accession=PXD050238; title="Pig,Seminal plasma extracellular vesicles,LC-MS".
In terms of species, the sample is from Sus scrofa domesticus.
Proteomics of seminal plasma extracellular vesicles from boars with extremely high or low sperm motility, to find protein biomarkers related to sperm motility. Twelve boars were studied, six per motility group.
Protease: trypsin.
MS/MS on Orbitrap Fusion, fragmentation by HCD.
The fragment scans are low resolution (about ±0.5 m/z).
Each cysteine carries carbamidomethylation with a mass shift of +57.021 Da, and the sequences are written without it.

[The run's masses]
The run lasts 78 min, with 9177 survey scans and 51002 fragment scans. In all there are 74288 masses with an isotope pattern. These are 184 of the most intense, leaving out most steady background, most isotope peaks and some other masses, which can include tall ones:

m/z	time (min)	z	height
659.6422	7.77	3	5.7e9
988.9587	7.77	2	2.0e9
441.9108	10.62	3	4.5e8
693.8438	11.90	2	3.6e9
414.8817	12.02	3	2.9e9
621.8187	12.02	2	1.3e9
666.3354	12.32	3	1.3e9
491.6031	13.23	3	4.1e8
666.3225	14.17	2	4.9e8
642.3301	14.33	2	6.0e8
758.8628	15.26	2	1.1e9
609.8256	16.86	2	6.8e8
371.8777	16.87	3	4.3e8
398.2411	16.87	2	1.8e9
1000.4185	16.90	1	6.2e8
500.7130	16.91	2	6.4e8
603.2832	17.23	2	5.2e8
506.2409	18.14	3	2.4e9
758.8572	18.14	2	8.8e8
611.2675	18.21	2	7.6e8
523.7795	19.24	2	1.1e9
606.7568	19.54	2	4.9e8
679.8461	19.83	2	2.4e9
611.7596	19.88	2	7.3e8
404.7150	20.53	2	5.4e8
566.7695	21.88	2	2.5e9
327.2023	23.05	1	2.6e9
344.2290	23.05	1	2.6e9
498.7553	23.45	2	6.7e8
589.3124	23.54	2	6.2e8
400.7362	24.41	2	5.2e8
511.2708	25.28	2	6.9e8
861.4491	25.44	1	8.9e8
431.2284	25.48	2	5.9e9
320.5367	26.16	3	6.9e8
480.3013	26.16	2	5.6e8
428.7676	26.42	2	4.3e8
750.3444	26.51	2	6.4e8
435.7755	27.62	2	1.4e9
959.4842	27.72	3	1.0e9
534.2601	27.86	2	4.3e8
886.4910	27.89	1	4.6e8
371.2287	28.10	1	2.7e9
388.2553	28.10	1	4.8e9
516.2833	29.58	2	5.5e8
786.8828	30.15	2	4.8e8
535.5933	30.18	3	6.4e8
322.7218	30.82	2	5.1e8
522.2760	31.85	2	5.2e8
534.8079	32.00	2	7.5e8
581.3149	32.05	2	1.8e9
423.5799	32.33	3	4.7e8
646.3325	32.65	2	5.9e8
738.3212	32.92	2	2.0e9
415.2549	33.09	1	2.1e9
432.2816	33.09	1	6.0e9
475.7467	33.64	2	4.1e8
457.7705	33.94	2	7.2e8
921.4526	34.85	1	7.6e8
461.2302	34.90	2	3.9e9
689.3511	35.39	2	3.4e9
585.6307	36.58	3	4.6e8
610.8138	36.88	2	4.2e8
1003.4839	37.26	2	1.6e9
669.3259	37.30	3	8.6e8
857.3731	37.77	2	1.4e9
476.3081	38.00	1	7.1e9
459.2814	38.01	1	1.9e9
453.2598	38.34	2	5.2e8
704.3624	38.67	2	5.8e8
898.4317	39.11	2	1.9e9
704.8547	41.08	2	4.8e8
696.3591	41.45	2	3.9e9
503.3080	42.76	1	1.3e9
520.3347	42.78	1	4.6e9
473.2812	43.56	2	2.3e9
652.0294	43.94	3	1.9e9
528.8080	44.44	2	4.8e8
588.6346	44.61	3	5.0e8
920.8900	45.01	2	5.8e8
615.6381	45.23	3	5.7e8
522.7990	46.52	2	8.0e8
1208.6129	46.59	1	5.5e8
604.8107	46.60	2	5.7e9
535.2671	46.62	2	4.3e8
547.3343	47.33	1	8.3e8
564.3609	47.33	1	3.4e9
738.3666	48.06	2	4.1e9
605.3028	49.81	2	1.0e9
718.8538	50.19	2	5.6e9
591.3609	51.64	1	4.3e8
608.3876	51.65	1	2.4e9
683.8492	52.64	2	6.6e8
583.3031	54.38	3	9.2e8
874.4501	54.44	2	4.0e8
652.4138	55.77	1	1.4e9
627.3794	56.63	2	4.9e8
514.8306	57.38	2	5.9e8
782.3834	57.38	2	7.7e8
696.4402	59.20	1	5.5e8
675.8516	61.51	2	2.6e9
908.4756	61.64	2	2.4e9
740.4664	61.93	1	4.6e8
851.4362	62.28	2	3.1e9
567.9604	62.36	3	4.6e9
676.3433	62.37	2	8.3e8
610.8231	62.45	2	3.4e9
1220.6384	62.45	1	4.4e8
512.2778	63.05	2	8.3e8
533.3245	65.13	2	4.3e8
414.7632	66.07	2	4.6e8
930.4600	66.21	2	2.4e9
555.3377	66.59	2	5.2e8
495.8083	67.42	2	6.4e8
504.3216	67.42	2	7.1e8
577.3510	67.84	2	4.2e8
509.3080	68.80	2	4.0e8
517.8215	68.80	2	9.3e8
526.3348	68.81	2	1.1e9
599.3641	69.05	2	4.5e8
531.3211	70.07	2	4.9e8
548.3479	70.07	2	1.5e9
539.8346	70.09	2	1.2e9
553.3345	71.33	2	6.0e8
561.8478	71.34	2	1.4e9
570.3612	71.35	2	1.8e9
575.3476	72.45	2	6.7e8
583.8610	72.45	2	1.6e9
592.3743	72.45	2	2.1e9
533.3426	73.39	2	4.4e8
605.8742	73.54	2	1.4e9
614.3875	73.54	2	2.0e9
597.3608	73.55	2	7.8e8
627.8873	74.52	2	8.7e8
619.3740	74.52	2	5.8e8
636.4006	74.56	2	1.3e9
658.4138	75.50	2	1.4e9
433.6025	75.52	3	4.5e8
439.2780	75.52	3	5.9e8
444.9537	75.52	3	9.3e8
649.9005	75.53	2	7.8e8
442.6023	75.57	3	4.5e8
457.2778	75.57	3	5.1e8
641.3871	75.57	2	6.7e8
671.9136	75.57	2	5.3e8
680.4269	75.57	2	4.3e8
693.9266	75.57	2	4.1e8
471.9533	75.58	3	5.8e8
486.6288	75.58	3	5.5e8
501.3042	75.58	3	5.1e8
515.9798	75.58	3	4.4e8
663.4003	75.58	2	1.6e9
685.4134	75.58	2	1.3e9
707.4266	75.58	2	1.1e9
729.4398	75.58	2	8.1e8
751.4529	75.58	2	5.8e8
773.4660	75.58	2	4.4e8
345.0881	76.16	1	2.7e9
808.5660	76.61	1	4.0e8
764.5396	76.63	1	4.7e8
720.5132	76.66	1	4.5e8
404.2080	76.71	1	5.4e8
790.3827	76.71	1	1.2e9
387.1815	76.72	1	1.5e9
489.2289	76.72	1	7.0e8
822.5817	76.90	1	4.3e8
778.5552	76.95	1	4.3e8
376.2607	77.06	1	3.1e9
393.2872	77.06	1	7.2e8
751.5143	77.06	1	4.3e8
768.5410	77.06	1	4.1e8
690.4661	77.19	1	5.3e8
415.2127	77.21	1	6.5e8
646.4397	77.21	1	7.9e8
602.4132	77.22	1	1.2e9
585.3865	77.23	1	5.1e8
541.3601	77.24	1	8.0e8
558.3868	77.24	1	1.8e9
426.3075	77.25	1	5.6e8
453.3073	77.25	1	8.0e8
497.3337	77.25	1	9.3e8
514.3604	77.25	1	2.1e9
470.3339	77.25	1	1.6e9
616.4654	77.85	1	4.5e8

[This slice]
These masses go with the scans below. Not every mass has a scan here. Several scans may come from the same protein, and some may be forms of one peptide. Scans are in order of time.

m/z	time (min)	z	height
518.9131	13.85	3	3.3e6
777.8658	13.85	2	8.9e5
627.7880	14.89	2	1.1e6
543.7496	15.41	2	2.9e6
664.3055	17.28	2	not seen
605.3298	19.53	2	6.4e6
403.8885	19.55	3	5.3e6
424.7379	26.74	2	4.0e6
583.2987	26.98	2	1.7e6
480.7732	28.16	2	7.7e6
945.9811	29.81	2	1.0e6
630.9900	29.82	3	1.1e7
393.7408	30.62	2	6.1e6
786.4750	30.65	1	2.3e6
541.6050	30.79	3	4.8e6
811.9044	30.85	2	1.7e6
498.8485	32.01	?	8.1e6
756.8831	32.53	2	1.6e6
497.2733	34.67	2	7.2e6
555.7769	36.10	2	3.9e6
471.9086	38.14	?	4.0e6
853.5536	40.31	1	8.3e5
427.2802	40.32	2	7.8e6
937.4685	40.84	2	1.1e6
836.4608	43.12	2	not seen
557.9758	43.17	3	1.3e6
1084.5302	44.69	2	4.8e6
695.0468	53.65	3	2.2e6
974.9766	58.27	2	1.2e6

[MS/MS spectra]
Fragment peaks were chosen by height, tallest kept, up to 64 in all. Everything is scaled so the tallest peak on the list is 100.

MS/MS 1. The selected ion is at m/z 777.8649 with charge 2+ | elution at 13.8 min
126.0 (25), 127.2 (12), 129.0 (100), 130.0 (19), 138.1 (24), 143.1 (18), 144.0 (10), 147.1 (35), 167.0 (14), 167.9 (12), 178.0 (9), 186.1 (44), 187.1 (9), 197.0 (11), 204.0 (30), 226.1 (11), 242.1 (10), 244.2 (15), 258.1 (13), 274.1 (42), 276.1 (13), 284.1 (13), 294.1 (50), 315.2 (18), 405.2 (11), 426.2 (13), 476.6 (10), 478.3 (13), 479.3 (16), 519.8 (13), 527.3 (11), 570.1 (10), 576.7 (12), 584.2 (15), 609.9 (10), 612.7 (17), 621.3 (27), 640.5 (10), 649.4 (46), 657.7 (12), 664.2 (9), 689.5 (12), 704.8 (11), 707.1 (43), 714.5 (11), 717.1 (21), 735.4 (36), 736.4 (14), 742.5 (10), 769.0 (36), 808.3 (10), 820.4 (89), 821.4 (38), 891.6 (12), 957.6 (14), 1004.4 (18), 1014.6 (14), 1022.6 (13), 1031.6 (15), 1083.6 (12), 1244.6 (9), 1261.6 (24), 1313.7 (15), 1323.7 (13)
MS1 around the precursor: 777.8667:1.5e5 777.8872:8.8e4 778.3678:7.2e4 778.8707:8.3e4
Leading candidate: AADGPEGHPQATEFK (99%)
What each peak is:
- y1, 147.1
- y2, 294.1
- y7, 820.4
- y8, 957.6
- y8(2+), 479.3
- y9, 1014.6
- y12(2+), 649.4
- y13(2+), 707.1
- y14(2+), 742.5
- b2, 143.1
- b3, 258.1
- b4, 315.2
- b8, 735.4
- b11, 1031.6
- b13, 1261.6
- b14(2+), 704.8
- y2-H2O, 276.1
- b13-NH3, 1244.6
- precursor-H2O(2+), 769.0
- b8 iso1, 736.4
- y7 iso1, 821.4

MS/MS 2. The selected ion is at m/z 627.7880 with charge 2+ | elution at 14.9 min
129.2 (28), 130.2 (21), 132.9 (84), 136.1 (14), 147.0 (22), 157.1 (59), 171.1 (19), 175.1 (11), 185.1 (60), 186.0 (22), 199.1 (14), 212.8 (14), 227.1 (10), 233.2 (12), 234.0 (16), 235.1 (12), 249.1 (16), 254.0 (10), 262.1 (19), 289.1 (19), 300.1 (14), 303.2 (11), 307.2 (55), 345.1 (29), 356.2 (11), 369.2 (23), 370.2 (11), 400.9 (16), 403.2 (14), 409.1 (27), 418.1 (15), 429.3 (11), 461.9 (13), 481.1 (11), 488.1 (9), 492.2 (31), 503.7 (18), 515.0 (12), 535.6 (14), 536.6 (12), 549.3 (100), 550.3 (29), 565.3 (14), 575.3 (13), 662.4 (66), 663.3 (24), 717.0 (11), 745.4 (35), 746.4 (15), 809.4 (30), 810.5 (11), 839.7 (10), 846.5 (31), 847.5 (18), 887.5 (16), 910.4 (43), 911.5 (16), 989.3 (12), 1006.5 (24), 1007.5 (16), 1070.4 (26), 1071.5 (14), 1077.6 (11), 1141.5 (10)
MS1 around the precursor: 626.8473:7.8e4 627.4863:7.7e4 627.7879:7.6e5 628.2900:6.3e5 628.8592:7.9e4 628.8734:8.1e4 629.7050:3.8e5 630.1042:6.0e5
Leading candidate: LACTM[Oxidation]LGGQCK (99%)
What each peak is:
- y1, 147.0
- y2, 307.2
- y4, 492.2
- y5, 549.3
- y6, 662.4
- y7, 809.4
- y8, 910.4
- y9, 1070.4
- y10, 1141.5
- b2, 185.1
- b3, 345.1
- y2-H2O, 289.1
- b5-H2O, 575.3
- b7-H2O, 745.4
- a2, 157.1
- a5, 565.3
- y3-NH3 or a4, 418.1
- y5 iso1, 550.3
- y6 iso1, 663.3
- b7-H2O iso1, 746.4
- y7 iso1, 810.5
- y8 iso1, 911.5
- y9 iso1, 1071.5

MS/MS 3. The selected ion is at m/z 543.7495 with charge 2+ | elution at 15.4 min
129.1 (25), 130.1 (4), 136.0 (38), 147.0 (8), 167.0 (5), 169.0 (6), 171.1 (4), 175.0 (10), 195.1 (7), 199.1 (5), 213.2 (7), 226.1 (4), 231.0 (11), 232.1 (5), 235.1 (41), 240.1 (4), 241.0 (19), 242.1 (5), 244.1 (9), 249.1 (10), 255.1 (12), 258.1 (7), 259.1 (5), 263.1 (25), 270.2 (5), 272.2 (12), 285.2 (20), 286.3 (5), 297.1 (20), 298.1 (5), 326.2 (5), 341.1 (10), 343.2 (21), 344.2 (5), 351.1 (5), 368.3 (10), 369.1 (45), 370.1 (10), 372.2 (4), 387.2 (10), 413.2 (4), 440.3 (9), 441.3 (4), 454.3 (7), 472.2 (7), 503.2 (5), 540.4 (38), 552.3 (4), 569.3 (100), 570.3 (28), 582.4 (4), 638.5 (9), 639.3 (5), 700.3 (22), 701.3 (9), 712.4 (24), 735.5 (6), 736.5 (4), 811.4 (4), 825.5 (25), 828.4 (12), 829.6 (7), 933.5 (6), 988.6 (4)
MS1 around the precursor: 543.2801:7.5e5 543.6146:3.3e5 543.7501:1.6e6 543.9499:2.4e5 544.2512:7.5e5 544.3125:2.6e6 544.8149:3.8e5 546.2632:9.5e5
Leading candidate: EEQMPEAPR (99%)
What each peak is:
- y1, 175.0
- y2, 272.2
- y3, 343.2
- y4, 472.2
- y5, 569.3
- y5(2+), 285.2
- y6, 700.3
- y7, 828.4
- b3, 387.2
- y2-NH3, 255.1
- y3-NH3, 326.2
- y4-H2O, 454.3
- y5-NH3, 552.3
- y7-NH3, 811.4
- b2-H2O, 241.0
- b3-H2O, 369.1
- a2, 231.0
- y5 iso1, 570.3
- y6 iso1, 701.3
- y7 iso1, 829.6

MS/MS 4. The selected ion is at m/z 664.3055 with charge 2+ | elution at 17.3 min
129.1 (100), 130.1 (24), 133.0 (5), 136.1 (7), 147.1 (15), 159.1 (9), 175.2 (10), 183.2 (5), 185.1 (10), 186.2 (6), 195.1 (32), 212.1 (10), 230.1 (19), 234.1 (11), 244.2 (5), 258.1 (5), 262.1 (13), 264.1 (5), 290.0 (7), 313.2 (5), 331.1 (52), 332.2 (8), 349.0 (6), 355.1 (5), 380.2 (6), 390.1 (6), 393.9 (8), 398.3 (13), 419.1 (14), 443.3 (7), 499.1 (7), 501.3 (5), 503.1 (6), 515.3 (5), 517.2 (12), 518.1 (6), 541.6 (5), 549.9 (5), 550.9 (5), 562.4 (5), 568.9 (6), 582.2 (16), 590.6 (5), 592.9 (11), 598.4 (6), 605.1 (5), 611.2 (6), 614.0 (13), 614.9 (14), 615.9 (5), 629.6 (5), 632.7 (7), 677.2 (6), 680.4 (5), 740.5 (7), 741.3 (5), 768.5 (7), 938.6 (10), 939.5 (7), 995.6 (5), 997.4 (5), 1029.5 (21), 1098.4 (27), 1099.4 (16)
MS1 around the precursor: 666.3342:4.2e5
Leading candidate: TKCEEYWPSK (99%)
What each peak is:
- y1, 147.1
- y2, 234.1
- y3, 331.1
- y4, 517.2
- y5, 680.4
- y7, 938.6
- y8, 1098.4
- y9(2+), 614.0
- b2, 230.1
- b3, 390.1
- b7, 997.4
- y1-H2O, 129.1
- y3-H2O, 313.2
- b2-H2O, 212.1
- b4-H2O, 501.3
- Y immonium, 136.1
- W immonium, 159.1
- y7 iso1, 939.5
- y8 iso1, 1099.4

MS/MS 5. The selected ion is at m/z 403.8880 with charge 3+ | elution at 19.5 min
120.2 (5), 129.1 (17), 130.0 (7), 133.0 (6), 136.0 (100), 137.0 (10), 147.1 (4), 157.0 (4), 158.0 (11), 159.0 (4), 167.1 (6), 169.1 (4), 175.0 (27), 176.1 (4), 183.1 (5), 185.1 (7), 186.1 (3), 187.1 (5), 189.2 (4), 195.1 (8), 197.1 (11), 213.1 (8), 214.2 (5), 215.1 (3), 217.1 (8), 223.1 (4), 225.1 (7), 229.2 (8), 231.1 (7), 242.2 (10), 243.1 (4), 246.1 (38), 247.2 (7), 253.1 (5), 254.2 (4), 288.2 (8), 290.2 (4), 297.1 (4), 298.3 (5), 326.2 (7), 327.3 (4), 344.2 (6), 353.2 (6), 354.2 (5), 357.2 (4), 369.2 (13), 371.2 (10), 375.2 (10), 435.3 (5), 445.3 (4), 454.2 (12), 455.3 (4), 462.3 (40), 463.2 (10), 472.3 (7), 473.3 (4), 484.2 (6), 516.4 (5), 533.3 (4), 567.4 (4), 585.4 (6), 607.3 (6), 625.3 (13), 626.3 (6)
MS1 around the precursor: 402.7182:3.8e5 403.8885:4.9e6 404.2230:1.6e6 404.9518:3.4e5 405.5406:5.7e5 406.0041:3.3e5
Leading candidate: KLETLYSEAR (99%)
What each peak is:
- y1, 175.0
- y2, 246.1
- y3, 375.2
- y4, 462.3
- y5, 625.3
- b2, 242.2
- b3, 371.2
- b4, 472.3
- b5, 585.4
- y1-NH3, 158.0
- y2-NH3, 229.2
- y3-H2O, 357.2
- b2-NH3, 225.1
- b3-H2O, 353.2
- b4-H2O, 454.2
- Y immonium, 136.0
- y4 iso1, 463.2
- y5 iso1, 626.3

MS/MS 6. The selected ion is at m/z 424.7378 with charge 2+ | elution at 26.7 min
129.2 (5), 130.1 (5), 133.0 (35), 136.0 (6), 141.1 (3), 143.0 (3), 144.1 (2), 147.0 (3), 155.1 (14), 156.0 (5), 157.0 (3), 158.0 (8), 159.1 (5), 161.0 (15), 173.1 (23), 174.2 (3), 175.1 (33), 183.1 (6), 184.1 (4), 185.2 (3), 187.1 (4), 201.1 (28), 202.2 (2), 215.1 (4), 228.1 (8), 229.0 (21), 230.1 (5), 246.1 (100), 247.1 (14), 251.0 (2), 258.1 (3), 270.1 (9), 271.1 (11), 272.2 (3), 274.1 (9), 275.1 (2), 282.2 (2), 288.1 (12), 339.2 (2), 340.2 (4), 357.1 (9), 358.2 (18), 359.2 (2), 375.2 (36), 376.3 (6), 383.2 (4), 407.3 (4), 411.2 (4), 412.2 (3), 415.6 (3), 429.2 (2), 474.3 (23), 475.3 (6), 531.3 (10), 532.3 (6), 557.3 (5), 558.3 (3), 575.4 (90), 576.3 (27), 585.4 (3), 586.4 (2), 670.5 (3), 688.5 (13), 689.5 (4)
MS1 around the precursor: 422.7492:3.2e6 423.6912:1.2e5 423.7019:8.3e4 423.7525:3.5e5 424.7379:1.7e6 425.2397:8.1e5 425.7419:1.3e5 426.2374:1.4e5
Leading candidate: CLTVSIR (85%) or CLLSSLR (15%)
Different peptides fit this precursor.
What each peak is for the leading candidate:
- y1, 175.1
- y2, 288.1
- y4, 474.3
- y5, 575.4
- y6, 688.5
- b2, 274.1
- y2-NH3, 271.1
- y5-H2O, 557.3
- y6-H2O, 670.5
- b3-H2O, 357.1
- a1, 133.0
- a2, 246.1
- y3-NH3 or b3-NH3, 358.2
- y3 or b3, 375.2
- y4 iso1, 475.3
- y5 iso1, 576.3
- y6 iso1, 689.5

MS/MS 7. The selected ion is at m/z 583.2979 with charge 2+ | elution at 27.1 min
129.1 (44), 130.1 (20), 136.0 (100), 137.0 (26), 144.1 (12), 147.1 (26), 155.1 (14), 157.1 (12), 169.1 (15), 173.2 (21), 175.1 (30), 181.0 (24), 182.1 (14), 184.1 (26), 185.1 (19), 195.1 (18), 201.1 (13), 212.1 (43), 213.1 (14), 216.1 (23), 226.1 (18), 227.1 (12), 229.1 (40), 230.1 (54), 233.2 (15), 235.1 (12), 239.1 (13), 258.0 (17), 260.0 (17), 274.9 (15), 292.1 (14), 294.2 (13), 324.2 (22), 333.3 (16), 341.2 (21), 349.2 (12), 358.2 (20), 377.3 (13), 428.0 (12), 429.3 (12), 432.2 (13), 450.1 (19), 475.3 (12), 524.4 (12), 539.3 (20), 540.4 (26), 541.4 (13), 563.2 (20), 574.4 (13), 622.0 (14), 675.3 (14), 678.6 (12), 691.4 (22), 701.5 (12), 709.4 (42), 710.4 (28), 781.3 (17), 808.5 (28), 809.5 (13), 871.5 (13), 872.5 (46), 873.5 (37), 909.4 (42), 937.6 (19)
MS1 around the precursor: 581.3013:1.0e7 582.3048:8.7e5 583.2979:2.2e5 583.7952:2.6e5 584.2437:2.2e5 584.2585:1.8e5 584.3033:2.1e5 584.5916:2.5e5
Leading candidate: NNEVSFSQIK (99%)
What each peak is:
- y1, 147.1
- y4, 475.3
- y6, 709.4
- y7, 808.5
- y8, 937.6
- b2, 229.1
- b3, 358.2
- y1-H2O, 129.1
- b2-NH3, 212.1
- a2, 201.1
- a4, 429.3
- precursor-H2O(2+), 574.4
- y7 iso1, 809.5

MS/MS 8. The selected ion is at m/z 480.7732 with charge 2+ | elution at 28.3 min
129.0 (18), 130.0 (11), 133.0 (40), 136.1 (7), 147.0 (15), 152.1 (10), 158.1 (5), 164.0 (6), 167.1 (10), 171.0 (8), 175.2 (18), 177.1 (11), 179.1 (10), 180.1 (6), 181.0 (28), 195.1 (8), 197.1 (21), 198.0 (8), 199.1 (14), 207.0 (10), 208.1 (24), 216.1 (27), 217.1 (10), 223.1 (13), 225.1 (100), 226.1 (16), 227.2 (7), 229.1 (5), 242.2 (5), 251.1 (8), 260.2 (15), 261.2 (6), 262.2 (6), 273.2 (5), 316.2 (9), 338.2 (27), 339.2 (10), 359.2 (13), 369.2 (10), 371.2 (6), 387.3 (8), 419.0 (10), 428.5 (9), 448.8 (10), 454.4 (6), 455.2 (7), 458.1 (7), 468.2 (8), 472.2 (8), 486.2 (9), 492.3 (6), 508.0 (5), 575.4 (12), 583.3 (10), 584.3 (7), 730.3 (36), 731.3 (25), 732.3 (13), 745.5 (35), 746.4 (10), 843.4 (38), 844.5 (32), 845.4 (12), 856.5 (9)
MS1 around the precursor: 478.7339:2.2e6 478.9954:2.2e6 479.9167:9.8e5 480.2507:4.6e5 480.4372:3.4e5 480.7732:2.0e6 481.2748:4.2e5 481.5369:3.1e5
Leading candidate: SQGLSEVLK (95%)
What each peak is:
- y1, 147.0
- y2, 260.2
- y3, 359.2
- y5, 575.4
- y7, 745.5
- b2, 216.1
- b3, 273.2
- y1-H2O, 129.0
- y2-H2O, 242.2
- y8-NH3, 856.5
- b2-NH3, 199.1
- b4-NH3, 369.2
- b5-H2O, 455.2
- y7 iso1, 746.4

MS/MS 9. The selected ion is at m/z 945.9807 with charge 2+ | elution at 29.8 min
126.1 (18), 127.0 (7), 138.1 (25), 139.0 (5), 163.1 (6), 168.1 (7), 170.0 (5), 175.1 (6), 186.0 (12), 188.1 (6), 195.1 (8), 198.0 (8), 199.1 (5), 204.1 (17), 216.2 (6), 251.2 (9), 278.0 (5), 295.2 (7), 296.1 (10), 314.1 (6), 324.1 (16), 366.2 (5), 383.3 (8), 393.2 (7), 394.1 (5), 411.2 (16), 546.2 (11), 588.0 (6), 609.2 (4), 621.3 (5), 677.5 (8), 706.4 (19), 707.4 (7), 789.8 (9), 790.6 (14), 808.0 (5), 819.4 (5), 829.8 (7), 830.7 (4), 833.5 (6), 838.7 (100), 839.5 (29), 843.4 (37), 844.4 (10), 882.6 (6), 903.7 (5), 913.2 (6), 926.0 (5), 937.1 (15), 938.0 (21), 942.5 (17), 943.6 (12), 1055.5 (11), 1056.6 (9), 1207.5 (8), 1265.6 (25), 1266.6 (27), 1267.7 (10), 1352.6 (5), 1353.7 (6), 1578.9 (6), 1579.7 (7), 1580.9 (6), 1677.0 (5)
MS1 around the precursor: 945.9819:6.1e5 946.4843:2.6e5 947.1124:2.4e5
Leading candidate: QSPPESPILVHCSAGVGR (99%)
What each peak is:
- y1, 175.1
- y6, 546.2
- y8, 843.4
- y9, 942.5
- y10, 1055.5
- y12, 1265.6
- y15, 1578.9
- y15(2+), 789.8
- y16(2+), 838.7
- b2, 216.2
- y3-NH3, 314.1
- b2-H2O, 198.0
- b3-H2O, 295.2
- b3-NH3, 296.1
- b4-NH3, 393.2
- b6-NH3, 609.2
- b8-NH3, 819.4
- a2, 188.1
- y7 or b7-NH3, 706.4
- precursor-H2O(2+), 937.1
- y8 iso1, 844.4
- y9 iso1, 943.6
- y10 iso1, 1056.6
- y15 iso1, 1579.7

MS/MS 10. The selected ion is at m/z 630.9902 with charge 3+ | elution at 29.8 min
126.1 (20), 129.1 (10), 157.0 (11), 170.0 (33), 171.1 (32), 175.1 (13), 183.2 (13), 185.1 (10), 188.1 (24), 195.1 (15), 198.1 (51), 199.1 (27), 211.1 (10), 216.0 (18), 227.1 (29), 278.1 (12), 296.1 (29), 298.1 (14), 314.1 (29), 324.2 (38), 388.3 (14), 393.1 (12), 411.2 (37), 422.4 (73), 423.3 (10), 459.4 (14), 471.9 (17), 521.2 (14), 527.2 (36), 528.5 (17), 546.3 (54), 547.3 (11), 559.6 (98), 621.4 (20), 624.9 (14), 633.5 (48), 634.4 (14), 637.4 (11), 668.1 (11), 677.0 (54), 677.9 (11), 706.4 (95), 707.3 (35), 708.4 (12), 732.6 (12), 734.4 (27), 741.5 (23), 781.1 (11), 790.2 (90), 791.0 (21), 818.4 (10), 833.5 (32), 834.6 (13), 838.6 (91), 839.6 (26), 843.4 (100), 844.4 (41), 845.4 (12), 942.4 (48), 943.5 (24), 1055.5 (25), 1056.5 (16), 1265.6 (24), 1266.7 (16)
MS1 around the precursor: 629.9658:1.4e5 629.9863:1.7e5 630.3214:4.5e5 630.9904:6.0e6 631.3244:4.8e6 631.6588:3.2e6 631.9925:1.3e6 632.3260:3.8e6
The same neutral mass as scan 9, at another charge and at about the same time. Recurring here: that scan's y1, y6, y8, y9, y10, y12, y15(2+) and y16(2+).
Leading candidate: QSPPESPILVHCSAGVGR (99%)
What each peak is:
- y1, 175.1
- y4, 388.3
- y5, 459.4
- y6, 546.3
- y7, 706.4
- y8, 843.4
- y8(2+), 422.4
- y9, 942.4
- y9(2+), 471.9
- y10, 1055.5
- y10(2+), 528.5
- y12, 1265.6
- y12(2+), 633.5
- y13(2+), 677.0
- y14(2+), 741.5
- y15(2+), 790.2
- y15(3+), 527.2
- y16(2+), 838.6
- y16(3+), 559.6
- b2, 216.0
- y13-H2O(2+), 668.1
- y14-H2O(2+), 732.6
- b2-H2O, 198.1
- b3-NH3, 296.1
- b4-NH3, 393.1
- b8-H2O, 818.4
- a2, 188.1
- y3-NH3 or b6(2+), 314.1
- b5-H2O or y15-H2O(3+), 521.2
- b15(2+) or y15-H2O(2+), 781.1
- y6 iso1, 547.3
- y7 iso1, 707.3
- y8 iso1, 844.4
- y9 iso1, 943.5
- y10 iso1, 1056.5
- y12 iso1, 1266.7

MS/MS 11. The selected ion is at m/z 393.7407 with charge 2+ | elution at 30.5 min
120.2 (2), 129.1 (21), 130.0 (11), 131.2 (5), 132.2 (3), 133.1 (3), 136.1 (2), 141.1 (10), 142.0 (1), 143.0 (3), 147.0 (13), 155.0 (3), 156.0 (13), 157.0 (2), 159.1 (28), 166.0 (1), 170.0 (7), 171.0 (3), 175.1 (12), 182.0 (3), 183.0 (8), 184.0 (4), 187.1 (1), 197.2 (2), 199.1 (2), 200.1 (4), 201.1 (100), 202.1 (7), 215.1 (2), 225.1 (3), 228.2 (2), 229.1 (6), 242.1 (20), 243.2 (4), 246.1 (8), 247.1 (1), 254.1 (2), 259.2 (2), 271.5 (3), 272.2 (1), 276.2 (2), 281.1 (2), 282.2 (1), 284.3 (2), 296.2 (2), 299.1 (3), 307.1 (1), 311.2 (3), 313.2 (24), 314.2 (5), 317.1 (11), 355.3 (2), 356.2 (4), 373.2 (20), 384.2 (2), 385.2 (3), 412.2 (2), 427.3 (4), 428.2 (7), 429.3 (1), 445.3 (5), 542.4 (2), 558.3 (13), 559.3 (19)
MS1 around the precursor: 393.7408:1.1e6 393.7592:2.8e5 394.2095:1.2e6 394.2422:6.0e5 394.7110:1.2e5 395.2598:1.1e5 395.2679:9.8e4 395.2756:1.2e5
Leading candidate: DILQAVK (85%)
What each peak is:
- y1, 147.0
- y2, 246.1
- y3, 317.1
- y4, 445.3
- y5, 558.3
- y1-H2O, 129.1
- y4-NH3, 428.2
- a2, 201.1
- y4-NH3 iso1, 429.3

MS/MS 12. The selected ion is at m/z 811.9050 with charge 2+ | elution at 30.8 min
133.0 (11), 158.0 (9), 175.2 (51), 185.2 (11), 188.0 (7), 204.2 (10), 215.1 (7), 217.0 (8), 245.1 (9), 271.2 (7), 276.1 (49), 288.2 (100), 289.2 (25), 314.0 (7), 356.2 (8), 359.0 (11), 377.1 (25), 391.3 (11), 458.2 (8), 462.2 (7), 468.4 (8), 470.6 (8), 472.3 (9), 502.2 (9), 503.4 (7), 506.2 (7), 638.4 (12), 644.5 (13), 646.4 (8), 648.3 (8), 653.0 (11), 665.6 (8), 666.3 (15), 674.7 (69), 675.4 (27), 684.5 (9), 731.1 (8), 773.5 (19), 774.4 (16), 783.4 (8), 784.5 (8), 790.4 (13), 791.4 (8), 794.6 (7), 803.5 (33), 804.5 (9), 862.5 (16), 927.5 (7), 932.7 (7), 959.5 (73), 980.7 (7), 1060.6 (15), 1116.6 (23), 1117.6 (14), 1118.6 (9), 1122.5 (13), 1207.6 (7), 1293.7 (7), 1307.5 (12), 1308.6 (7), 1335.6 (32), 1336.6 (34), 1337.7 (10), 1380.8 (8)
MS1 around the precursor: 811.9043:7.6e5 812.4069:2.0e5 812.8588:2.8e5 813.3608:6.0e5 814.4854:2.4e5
Leading candidate: CDTIGFRPTASEIR (90%)
What each peak is:
- y1, 175.2
- y2, 288.2
- y7, 773.5
- y12(2+), 674.7
- b2, 276.1
- b3, 377.1
- b12, 1335.6
- y1-NH3, 158.0
- y2-NH3, 271.2
- y10-NH3, 1116.6
- b3-H2O, 359.0
- b4-H2O, 472.3
- a1, 133.0
- a4, 462.2
- a6, 666.3
- y10-NH3 iso1, 1117.6

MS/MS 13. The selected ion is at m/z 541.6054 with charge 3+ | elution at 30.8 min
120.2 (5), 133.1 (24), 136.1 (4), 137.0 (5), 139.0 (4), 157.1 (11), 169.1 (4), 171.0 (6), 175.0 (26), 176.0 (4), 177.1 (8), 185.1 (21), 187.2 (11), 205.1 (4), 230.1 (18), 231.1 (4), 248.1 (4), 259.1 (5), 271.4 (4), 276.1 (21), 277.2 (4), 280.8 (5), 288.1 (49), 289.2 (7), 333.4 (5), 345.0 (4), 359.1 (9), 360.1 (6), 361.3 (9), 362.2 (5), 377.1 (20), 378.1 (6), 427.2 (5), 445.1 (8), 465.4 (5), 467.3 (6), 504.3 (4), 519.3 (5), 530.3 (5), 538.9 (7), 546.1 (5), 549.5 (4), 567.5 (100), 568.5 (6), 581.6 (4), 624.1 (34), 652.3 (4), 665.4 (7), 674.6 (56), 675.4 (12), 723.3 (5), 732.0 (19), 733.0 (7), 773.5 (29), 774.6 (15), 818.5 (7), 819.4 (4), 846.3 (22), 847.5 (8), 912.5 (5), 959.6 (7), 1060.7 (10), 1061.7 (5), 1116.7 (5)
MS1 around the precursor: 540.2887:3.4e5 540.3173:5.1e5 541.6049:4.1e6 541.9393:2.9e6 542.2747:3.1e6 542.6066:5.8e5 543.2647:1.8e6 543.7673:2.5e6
The same neutral mass as scan 12, at another charge and at about the same time. Shared peaks include that scan's b2, b3, y1, y2, y7 and y12(2+).
Leading candidate: CDTIGFRPTASEIR (99%)
What each peak is:
- y1, 175.0
- y2, 288.1
- y4, 504.3
- y7, 773.5
- y9(2+), 538.9
- y10(2+), 567.5
- y11(2+), 624.1
- y12(2+), 674.6
- y13(2+), 732.0
- b2, 276.1
- b3, 377.1
- y1-H2O, 157.1
- b3-H2O, 359.1
- a1, 133.1
- a2, 248.1
- F immonium, 120.2
- b3 iso1, 378.1
- y7 iso1, 774.6

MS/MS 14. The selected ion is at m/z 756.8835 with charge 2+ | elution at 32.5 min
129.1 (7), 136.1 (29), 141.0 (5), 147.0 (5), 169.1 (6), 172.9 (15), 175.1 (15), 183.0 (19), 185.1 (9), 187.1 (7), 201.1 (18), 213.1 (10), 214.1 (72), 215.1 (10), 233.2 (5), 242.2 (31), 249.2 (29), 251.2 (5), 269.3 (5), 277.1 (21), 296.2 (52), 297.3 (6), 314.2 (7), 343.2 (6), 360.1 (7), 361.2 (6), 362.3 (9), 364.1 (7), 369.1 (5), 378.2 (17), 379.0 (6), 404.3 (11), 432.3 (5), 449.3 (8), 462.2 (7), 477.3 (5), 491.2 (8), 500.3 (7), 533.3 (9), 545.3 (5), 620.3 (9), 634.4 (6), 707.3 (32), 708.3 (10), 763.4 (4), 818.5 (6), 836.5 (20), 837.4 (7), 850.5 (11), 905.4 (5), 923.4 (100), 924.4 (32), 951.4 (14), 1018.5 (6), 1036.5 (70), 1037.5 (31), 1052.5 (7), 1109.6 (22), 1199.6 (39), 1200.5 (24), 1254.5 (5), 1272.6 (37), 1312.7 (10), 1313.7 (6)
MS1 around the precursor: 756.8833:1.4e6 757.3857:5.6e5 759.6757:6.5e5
Leading candidate: VTLYLSESSETQR (99%)
What each peak is:
- y1, 175.1
- y3, 404.3
- y4, 533.3
- y5, 620.3
- y6, 707.3
- y7, 836.5
- y8, 923.4
- y8(2+), 462.2
- y9, 1036.5
- y10, 1199.6
- y11, 1312.7
- b2, 201.1
- b3, 314.2
- b4, 477.3
- b10, 1109.6
- y7-H2O, 818.5
- y8-H2O, 905.4
- y9-H2O, 1018.5
- b2-H2O, 183.0
- b3-H2O, 296.2
- a4, 449.3
- Y immonium, 136.1
- y6 iso1, 708.3
- y7 iso1, 837.4
- y8 iso1, 924.4
- y9 iso1, 1037.5
- y10 iso1, 1200.5
- y11 iso1, 1313.7

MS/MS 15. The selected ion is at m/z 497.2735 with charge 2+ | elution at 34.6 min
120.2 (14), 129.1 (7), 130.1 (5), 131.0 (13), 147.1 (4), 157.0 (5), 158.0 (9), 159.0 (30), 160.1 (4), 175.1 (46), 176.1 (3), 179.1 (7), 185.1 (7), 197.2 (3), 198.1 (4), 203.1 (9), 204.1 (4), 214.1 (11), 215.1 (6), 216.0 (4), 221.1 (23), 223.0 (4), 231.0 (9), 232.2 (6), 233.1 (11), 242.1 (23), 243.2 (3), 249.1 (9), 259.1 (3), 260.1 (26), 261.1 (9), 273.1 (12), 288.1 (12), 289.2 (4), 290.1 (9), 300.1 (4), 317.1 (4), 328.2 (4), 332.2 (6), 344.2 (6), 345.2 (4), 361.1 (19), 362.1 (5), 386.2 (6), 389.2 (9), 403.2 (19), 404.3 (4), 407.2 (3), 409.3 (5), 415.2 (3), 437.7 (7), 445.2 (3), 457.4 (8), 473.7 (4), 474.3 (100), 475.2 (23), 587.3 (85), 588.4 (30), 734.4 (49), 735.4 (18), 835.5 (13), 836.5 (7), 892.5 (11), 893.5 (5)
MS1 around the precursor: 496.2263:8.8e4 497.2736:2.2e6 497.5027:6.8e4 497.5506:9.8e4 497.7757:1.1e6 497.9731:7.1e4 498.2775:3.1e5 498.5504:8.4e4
Leading candidate: TGTFIAIDR (99%)
What each peak is:
- y1, 175.1
- y2, 290.1
- y3, 403.2
- y4, 474.3
- y5, 587.3
- y6, 734.4
- y7, 835.5
- y8, 892.5
- b2, 159.0
- b3, 260.1
- b4, 407.2
- y1-H2O, 157.0
- y1-NH3, 158.0
- y2-NH3, 273.1
- y3-NH3, 386.2
- b3-H2O, 242.1
- b4-H2O, 389.2
- a2, 131.0
- F immonium, 120.2
- y3 iso1, 404.3
- y4 iso1, 475.2
- y5 iso1, 588.4
- y6 iso1, 735.4
- y7 iso1, 836.5
- y8 iso1, 893.5

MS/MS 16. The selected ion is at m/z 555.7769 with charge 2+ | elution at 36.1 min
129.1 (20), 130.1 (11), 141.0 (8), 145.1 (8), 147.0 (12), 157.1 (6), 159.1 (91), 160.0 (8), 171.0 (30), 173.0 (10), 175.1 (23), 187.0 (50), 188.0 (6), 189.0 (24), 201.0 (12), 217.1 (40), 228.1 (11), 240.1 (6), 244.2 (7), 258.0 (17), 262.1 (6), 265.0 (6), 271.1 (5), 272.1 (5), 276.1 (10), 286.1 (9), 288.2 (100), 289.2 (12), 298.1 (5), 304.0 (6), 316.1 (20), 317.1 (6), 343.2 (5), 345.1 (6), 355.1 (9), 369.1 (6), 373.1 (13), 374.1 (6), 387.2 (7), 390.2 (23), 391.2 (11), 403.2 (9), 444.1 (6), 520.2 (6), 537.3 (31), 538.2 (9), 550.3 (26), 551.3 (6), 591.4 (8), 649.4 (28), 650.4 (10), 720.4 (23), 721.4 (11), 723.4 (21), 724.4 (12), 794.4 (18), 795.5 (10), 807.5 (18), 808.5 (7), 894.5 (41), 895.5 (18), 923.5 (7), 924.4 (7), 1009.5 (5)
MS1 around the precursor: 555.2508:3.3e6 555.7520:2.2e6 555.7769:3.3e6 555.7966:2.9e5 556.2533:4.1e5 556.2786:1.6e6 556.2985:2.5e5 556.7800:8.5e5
Leading candidate: TDSSAVFDIR (99%)
What each peak is:
- y1, 175.1
- y2, 288.2
- y3, 403.2
- y4, 550.3
- y5, 649.4
- y6, 720.4
- y7, 807.5
- y8, 894.5
- y9, 1009.5
- b2, 217.1
- b3, 304.0
- y1-H2O, 157.1
- y2-NH3, 271.1
- b3-H2O, 286.1
- b4-H2O, 373.1
- b5-H2O, 444.1
- a2, 189.0
- a3, 276.1
- y4 iso1, 551.3
- y5 iso1, 650.4
- y6 iso1, 721.4
- y7 iso1, 808.5
- y8 iso1, 895.5

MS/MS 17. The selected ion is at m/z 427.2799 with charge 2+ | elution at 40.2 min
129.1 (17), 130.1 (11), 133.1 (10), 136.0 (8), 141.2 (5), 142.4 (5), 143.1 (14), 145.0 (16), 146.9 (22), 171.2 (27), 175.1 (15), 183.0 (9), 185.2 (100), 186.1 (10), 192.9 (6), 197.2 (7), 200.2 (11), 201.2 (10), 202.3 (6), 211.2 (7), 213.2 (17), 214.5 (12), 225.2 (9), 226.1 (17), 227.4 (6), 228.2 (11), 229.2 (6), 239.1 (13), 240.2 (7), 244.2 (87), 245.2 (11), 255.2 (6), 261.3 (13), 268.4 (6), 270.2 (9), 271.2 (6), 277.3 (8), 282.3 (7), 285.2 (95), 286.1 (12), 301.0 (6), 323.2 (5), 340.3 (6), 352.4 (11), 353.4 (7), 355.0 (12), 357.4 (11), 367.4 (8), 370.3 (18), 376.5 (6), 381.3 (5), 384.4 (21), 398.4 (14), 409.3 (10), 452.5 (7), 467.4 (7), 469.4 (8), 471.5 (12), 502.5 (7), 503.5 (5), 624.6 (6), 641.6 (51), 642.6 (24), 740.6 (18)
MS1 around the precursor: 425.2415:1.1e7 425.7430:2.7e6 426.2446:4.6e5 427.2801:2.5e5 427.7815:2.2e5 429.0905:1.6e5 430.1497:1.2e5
Leading candidate: IVGINLPK (99%)
What each peak is:
- y2, 244.2
- y3, 357.4
- y4, 471.5
- y6, 641.6
- y7, 740.6
- b2, 213.2
- b3, 270.2
- y1-H2O, 129.1
- y2-H2O, 226.1
- y3-NH3, 340.3
- y6-NH3, 624.6
- a2, 185.2
- y6 iso1, 642.6

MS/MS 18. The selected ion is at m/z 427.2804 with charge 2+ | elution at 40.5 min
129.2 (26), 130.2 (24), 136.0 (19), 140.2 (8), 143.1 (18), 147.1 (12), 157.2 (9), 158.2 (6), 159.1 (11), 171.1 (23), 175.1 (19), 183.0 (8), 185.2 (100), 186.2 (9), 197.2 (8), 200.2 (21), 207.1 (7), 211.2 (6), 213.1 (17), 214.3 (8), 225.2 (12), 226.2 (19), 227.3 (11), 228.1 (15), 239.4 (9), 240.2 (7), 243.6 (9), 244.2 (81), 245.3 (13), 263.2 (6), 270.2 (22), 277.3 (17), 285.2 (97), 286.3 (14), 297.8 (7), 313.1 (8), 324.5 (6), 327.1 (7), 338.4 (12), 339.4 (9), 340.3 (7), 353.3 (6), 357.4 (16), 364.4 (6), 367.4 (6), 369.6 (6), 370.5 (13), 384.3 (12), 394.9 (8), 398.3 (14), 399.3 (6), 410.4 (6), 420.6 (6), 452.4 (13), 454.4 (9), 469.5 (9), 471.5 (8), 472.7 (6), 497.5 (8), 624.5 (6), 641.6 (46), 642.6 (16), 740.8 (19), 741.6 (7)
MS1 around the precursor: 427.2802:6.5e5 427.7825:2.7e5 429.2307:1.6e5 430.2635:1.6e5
The same precursor as scan 17 and at about the same time. The peaks in common include that scan's b2, b3, y2, y3, y4 and y6.
Leading candidate: IVGINLPK (99%)
What each peak is:
- y1, 147.1
- y2, 244.2
- y3, 357.4
- y4, 471.5
- y6, 641.6
- b2, 213.1
- b3, 270.2
- b5, 497.5
- y1-H2O, 129.2
- y2-H2O, 226.2
- y6-NH3, 624.5
- a2, 185.2
- y6 iso1, 642.6

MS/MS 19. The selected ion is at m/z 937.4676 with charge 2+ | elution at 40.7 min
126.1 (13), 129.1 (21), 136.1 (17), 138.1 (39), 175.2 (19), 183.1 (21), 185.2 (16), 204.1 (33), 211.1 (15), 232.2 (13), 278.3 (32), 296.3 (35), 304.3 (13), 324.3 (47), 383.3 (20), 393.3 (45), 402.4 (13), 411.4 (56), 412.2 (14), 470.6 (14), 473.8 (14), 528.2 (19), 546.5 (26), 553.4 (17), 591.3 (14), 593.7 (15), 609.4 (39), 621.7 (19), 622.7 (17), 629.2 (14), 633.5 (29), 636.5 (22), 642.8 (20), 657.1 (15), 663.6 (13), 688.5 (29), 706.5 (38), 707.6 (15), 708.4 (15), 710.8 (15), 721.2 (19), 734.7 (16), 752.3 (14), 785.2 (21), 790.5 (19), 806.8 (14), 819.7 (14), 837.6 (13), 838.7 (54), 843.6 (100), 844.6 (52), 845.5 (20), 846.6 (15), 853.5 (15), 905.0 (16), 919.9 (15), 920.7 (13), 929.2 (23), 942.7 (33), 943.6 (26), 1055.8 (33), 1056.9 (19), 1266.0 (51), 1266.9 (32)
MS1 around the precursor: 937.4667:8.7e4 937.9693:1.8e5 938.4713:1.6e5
Compared with scan 9, this peptide measures about 17.03 Da lighter. The peaks in common include scan 9's y6, y8, y9, y10, y12 and y16(2+).
Leading candidate: [Gln->pyro-Glu]-QSPPESPILVHCSAGVGR (99%)
What each peak is:
- y6, 546.5
- y8, 843.6
- y9, 942.7
- y10, 1055.8
- y12, 1266.0
- y12(2+), 633.5
- y16(2+), 838.7
- b3, 296.3
- b4, 393.3
- b6, 609.4
- b8, 819.7
- b3-H2O, 278.3
- b7-H2O or y7-H2O, 688.5
- y7 or b7, 706.5
- y8 iso1, 844.6
- y10 iso1, 1056.9
- y12 iso1, 1266.9

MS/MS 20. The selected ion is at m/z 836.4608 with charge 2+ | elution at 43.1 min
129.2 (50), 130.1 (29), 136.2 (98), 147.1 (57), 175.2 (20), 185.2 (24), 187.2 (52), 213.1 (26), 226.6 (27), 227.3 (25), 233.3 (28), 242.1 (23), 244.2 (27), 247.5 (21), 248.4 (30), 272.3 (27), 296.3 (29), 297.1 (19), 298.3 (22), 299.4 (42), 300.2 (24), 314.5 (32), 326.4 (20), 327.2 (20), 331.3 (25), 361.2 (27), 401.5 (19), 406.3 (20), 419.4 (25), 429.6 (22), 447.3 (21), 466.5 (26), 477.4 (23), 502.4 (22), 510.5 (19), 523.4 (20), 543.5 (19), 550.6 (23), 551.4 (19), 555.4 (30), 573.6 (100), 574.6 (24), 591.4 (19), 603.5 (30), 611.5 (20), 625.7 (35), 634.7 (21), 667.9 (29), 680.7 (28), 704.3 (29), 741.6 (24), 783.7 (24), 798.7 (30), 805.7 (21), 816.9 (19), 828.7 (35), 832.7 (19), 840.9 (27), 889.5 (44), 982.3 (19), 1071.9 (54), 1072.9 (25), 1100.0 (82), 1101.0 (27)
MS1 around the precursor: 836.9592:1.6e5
Leading candidate: RDFIATQGPLPN[Deamidated]TLK (90%)
What each peak is:
- y1, 147.1
- y3, 361.2
- y5, 573.6
- y7, 783.7
- b2, 272.3
- b3, 419.4
- b5, 603.5
- b6, 704.3
- b7, 832.7
- b8, 889.5
- a1, 129.2
- a2, 244.2
- y5 iso1, 574.6

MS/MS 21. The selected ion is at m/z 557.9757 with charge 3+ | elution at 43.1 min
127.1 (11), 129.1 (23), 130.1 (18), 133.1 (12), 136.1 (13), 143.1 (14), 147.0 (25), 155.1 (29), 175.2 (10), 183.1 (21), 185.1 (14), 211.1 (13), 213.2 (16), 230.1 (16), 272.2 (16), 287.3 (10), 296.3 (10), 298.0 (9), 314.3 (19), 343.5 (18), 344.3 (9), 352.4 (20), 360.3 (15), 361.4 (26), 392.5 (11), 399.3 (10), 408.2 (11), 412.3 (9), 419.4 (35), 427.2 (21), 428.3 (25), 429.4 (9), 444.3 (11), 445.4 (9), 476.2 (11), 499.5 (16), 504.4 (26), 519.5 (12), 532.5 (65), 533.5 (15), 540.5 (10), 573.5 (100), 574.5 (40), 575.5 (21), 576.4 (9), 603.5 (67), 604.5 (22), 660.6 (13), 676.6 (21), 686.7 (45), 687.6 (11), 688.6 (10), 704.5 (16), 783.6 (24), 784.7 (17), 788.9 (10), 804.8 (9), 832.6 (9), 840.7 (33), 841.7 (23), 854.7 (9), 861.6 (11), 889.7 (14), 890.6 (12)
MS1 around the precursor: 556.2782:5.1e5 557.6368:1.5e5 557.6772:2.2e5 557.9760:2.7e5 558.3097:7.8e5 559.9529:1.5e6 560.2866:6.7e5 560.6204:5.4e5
The same neutral mass as scan 20, in a different charge state and at about the same time. The peaks in common include that scan's b3, b5, b6, b7, b8, y3, y5 and y7.
Leading candidate: RDFIATQGPLPN[Deamidated]TLK (98%)
What each peak is:
- y3, 361.4
- y5, 573.5
- y6, 686.7
- y7, 783.6
- y7(2+), 392.5
- y8, 840.7
- b3, 419.4
- b4, 532.5
- b5, 603.5
- b6, 704.5
- b7, 832.6
- b8, 889.7
- b4 iso1, 533.5
- y5 iso1, 574.5
- b5 iso1, 604.5
- y6 iso1, 687.6
- y8 iso1, 841.7

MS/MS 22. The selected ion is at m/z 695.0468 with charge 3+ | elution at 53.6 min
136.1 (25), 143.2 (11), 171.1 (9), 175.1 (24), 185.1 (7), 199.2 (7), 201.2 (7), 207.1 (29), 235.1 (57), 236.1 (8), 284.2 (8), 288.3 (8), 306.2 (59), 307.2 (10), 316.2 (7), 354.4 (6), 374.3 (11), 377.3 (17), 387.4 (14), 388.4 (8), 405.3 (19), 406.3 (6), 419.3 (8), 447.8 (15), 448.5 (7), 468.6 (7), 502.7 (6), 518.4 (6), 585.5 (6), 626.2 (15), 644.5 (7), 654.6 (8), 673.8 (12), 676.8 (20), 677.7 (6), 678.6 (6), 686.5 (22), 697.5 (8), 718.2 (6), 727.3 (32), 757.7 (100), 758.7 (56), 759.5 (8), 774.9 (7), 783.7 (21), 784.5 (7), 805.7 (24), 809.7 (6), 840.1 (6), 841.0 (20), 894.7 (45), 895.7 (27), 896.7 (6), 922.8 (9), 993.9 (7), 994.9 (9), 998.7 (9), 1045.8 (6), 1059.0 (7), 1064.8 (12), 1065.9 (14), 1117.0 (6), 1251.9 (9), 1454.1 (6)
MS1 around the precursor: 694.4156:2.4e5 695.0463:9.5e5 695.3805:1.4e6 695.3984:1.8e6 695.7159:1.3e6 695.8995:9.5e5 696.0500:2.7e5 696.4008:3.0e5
Leading candidate: AYAVILTTGEAVHPSADVLR (99%)
What each peak is:
- y1, 175.1
- y3, 387.4
- y7, 757.7
- y8, 894.7
- y8(2+), 447.8
- y9, 993.9
- y10, 1064.8
- y12(2+), 626.2
- y13(2+), 676.8
- y14(2+), 727.3
- y15(2+), 783.7
- b2, 235.1
- b3, 306.2
- b4, 405.3
- b5, 518.4
- y14-H2O(2+), 718.2
- a2, 207.1
- a4, 377.3
- Y immonium, 136.1
- b4 iso1, 406.3
- y7 iso1, 758.7
- y8 iso1, 895.7

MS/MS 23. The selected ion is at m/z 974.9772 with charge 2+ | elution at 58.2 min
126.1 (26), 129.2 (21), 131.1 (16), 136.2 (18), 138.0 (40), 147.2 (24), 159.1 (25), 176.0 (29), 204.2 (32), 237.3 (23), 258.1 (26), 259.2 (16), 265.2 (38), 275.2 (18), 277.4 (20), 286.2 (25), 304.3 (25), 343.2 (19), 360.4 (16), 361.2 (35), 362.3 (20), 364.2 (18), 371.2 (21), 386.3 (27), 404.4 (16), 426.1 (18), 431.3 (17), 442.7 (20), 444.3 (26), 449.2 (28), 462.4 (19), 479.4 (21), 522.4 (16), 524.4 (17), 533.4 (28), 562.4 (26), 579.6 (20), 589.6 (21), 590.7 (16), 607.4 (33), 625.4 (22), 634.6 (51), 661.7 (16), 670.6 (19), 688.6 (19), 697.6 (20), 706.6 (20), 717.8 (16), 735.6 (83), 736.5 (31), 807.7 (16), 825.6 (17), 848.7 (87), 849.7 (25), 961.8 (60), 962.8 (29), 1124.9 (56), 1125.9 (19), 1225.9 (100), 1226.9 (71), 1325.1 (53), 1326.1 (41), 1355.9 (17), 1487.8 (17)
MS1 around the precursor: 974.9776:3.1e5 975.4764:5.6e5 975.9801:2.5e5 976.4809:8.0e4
Leading candidate: GTSDTYVTYLITTEEQK (99%)
What each peak is:
- y1, 147.2
- y2, 275.2
- y3, 404.4
- y4, 533.4
- y5, 634.6
- y6, 735.6
- y7, 848.7
- y8, 961.8
- y9, 1124.9
- y10, 1225.9
- y11, 1325.1
- y12, 1487.8
- b2, 159.1
- b4, 361.2
- b5, 462.4
- b6, 625.4
- b8, 825.6
- y3-H2O, 386.3
- b4-H2O, 343.2
- b5-H2O, 444.3
- b6-H2O, 607.4
- b7-H2O, 706.6
- b8-H2O, 807.7
- Y immonium, 136.2
- y6 iso1, 736.5
- y7 iso1, 849.7
- y8 iso1, 962.8
- y9 iso1, 1125.9
- y10 iso1, 1226.9
- y11 iso1, 1326.1

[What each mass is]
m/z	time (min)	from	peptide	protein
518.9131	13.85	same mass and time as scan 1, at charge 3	AADGPEGHPQATEFK	Receptor-type tyrosine-protein phosphatase eta (A0A8D1ZBB5)
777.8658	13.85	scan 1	AADGPEGHPQATEFK	Receptor-type tyrosine-protein phosphatase eta (A0A8D1ZBB5)
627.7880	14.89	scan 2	LACTM[Oxidation]LGGQCK	Beta-defensin (A0A8D0YRT1)
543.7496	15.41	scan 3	EEQMPEAPR	UPAR/Ly6 domain-containing protein (A0A8D1YW18)
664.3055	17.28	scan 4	TKCEEYWPSK	Receptor-type tyrosine-protein phosphatase eta (A0A8D1ZBB5)
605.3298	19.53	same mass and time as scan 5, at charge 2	KLETLYSEAR	Beta-defensin (A0A8D0YRT1)
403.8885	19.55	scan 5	KLETLYSEAR	Beta-defensin (A0A8D0YRT1)
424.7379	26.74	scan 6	CLTVSIR	UPAR/Ly6 domain-containing protein (A0A8D1YW18)
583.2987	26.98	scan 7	NNEVSFSQIK	Receptor-type tyrosine-protein phosphatase eta (A0A8D1ZBB5)
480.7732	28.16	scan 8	SQGLSEVLK	Receptor-type tyrosine-protein phosphatase eta (A0A8D1ZBB5)
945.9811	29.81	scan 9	QSPPESPILVHCSAGVGR	Receptor-type tyrosine-protein phosphatase eta (A0A8D1ZBB5)
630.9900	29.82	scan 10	QSPPESPILVHCSAGVGR	Receptor-type tyrosine-protein phosphatase eta (A0A8D1ZBB5)
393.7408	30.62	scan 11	DILQAVK	-
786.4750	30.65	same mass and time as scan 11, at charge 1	DILQAVK	-
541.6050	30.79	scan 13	CDTIGFRPTASEIR	Receptor-type tyrosine-protein phosphatase eta (A0A8D1ZBB5)
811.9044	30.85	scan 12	CDTIGFRPTASEIR	Receptor-type tyrosine-protein phosphatase eta (A0A8D1ZBB5)
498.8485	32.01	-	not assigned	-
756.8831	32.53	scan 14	VTLYLSESSETQR	Receptor-type tyrosine-protein phosphatase eta (A0A8D1ZBB5)
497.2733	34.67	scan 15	TGTFIAIDR	Receptor-type tyrosine-protein phosphatase eta (A0A8D1ZBB5)
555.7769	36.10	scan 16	TDSSAVFDIR	Receptor-type tyrosine-protein phosphatase eta (A0A8D1ZBB5)
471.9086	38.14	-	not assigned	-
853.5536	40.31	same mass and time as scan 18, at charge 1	IVGINLPK	Receptor-type tyrosine-protein phosphatase eta (A0A8D1ZBB5)
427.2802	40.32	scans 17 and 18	IVGINLPK	Receptor-type tyrosine-protein phosphatase eta (A0A8D1ZBB5)
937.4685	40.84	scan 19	[Gln->pyro-Glu]-QSPPESPILVHCSAGVGR	Receptor-type tyrosine-protein phosphatase eta (A0A8D1ZBB5)
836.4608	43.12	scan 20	RDFIATQGPLPN[Deamidated]TLK	Receptor-type tyrosine-protein phosphatase eta (A0A8D1ZBB5)
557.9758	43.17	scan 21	RDFIATQGPLPN[Deamidated]TLK	Receptor-type tyrosine-protein phosphatase eta (A0A8D1ZBB5)
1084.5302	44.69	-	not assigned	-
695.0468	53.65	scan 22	AYAVILTTGEAVHPSADVLR	Receptor-type tyrosine-protein phosphatase eta (A0A8D1ZBB5)
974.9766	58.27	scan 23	GTSDTYVTYLITTEEQK	Receptor-type tyrosine-protein phosphatase eta (A0A8D1ZBB5)

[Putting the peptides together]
- Scans 1, 4, 7, 8, 9, 10, 12, 13, 14, 15, 16, 17, 18, 19, 20, 21, 22 and 23: 13 peptides of Receptor-type tyrosine-protein phosphatase eta (A0A8D1ZBB5). These scans cover residues 159-172, 356-368, 438-452, 628-637, 941-960, 969-985, 987-995, 1097-1106, 1139-1146, 1196-1210, 1236-1245 and 1317-1343 of its 1426 residues.
- Scans 2 and 5: 2 peptides of Beta-defensin (A0A8D0YRT1). These scans cover residues 81-90 and 122-132 of its 161 residues.
- Scans 3 and 6: 2 peptides of UPAR/Ly6 domain-containing protein (A0A8D1YW18). These scans cover residues 62-68 and 90-98 of its 165 residues.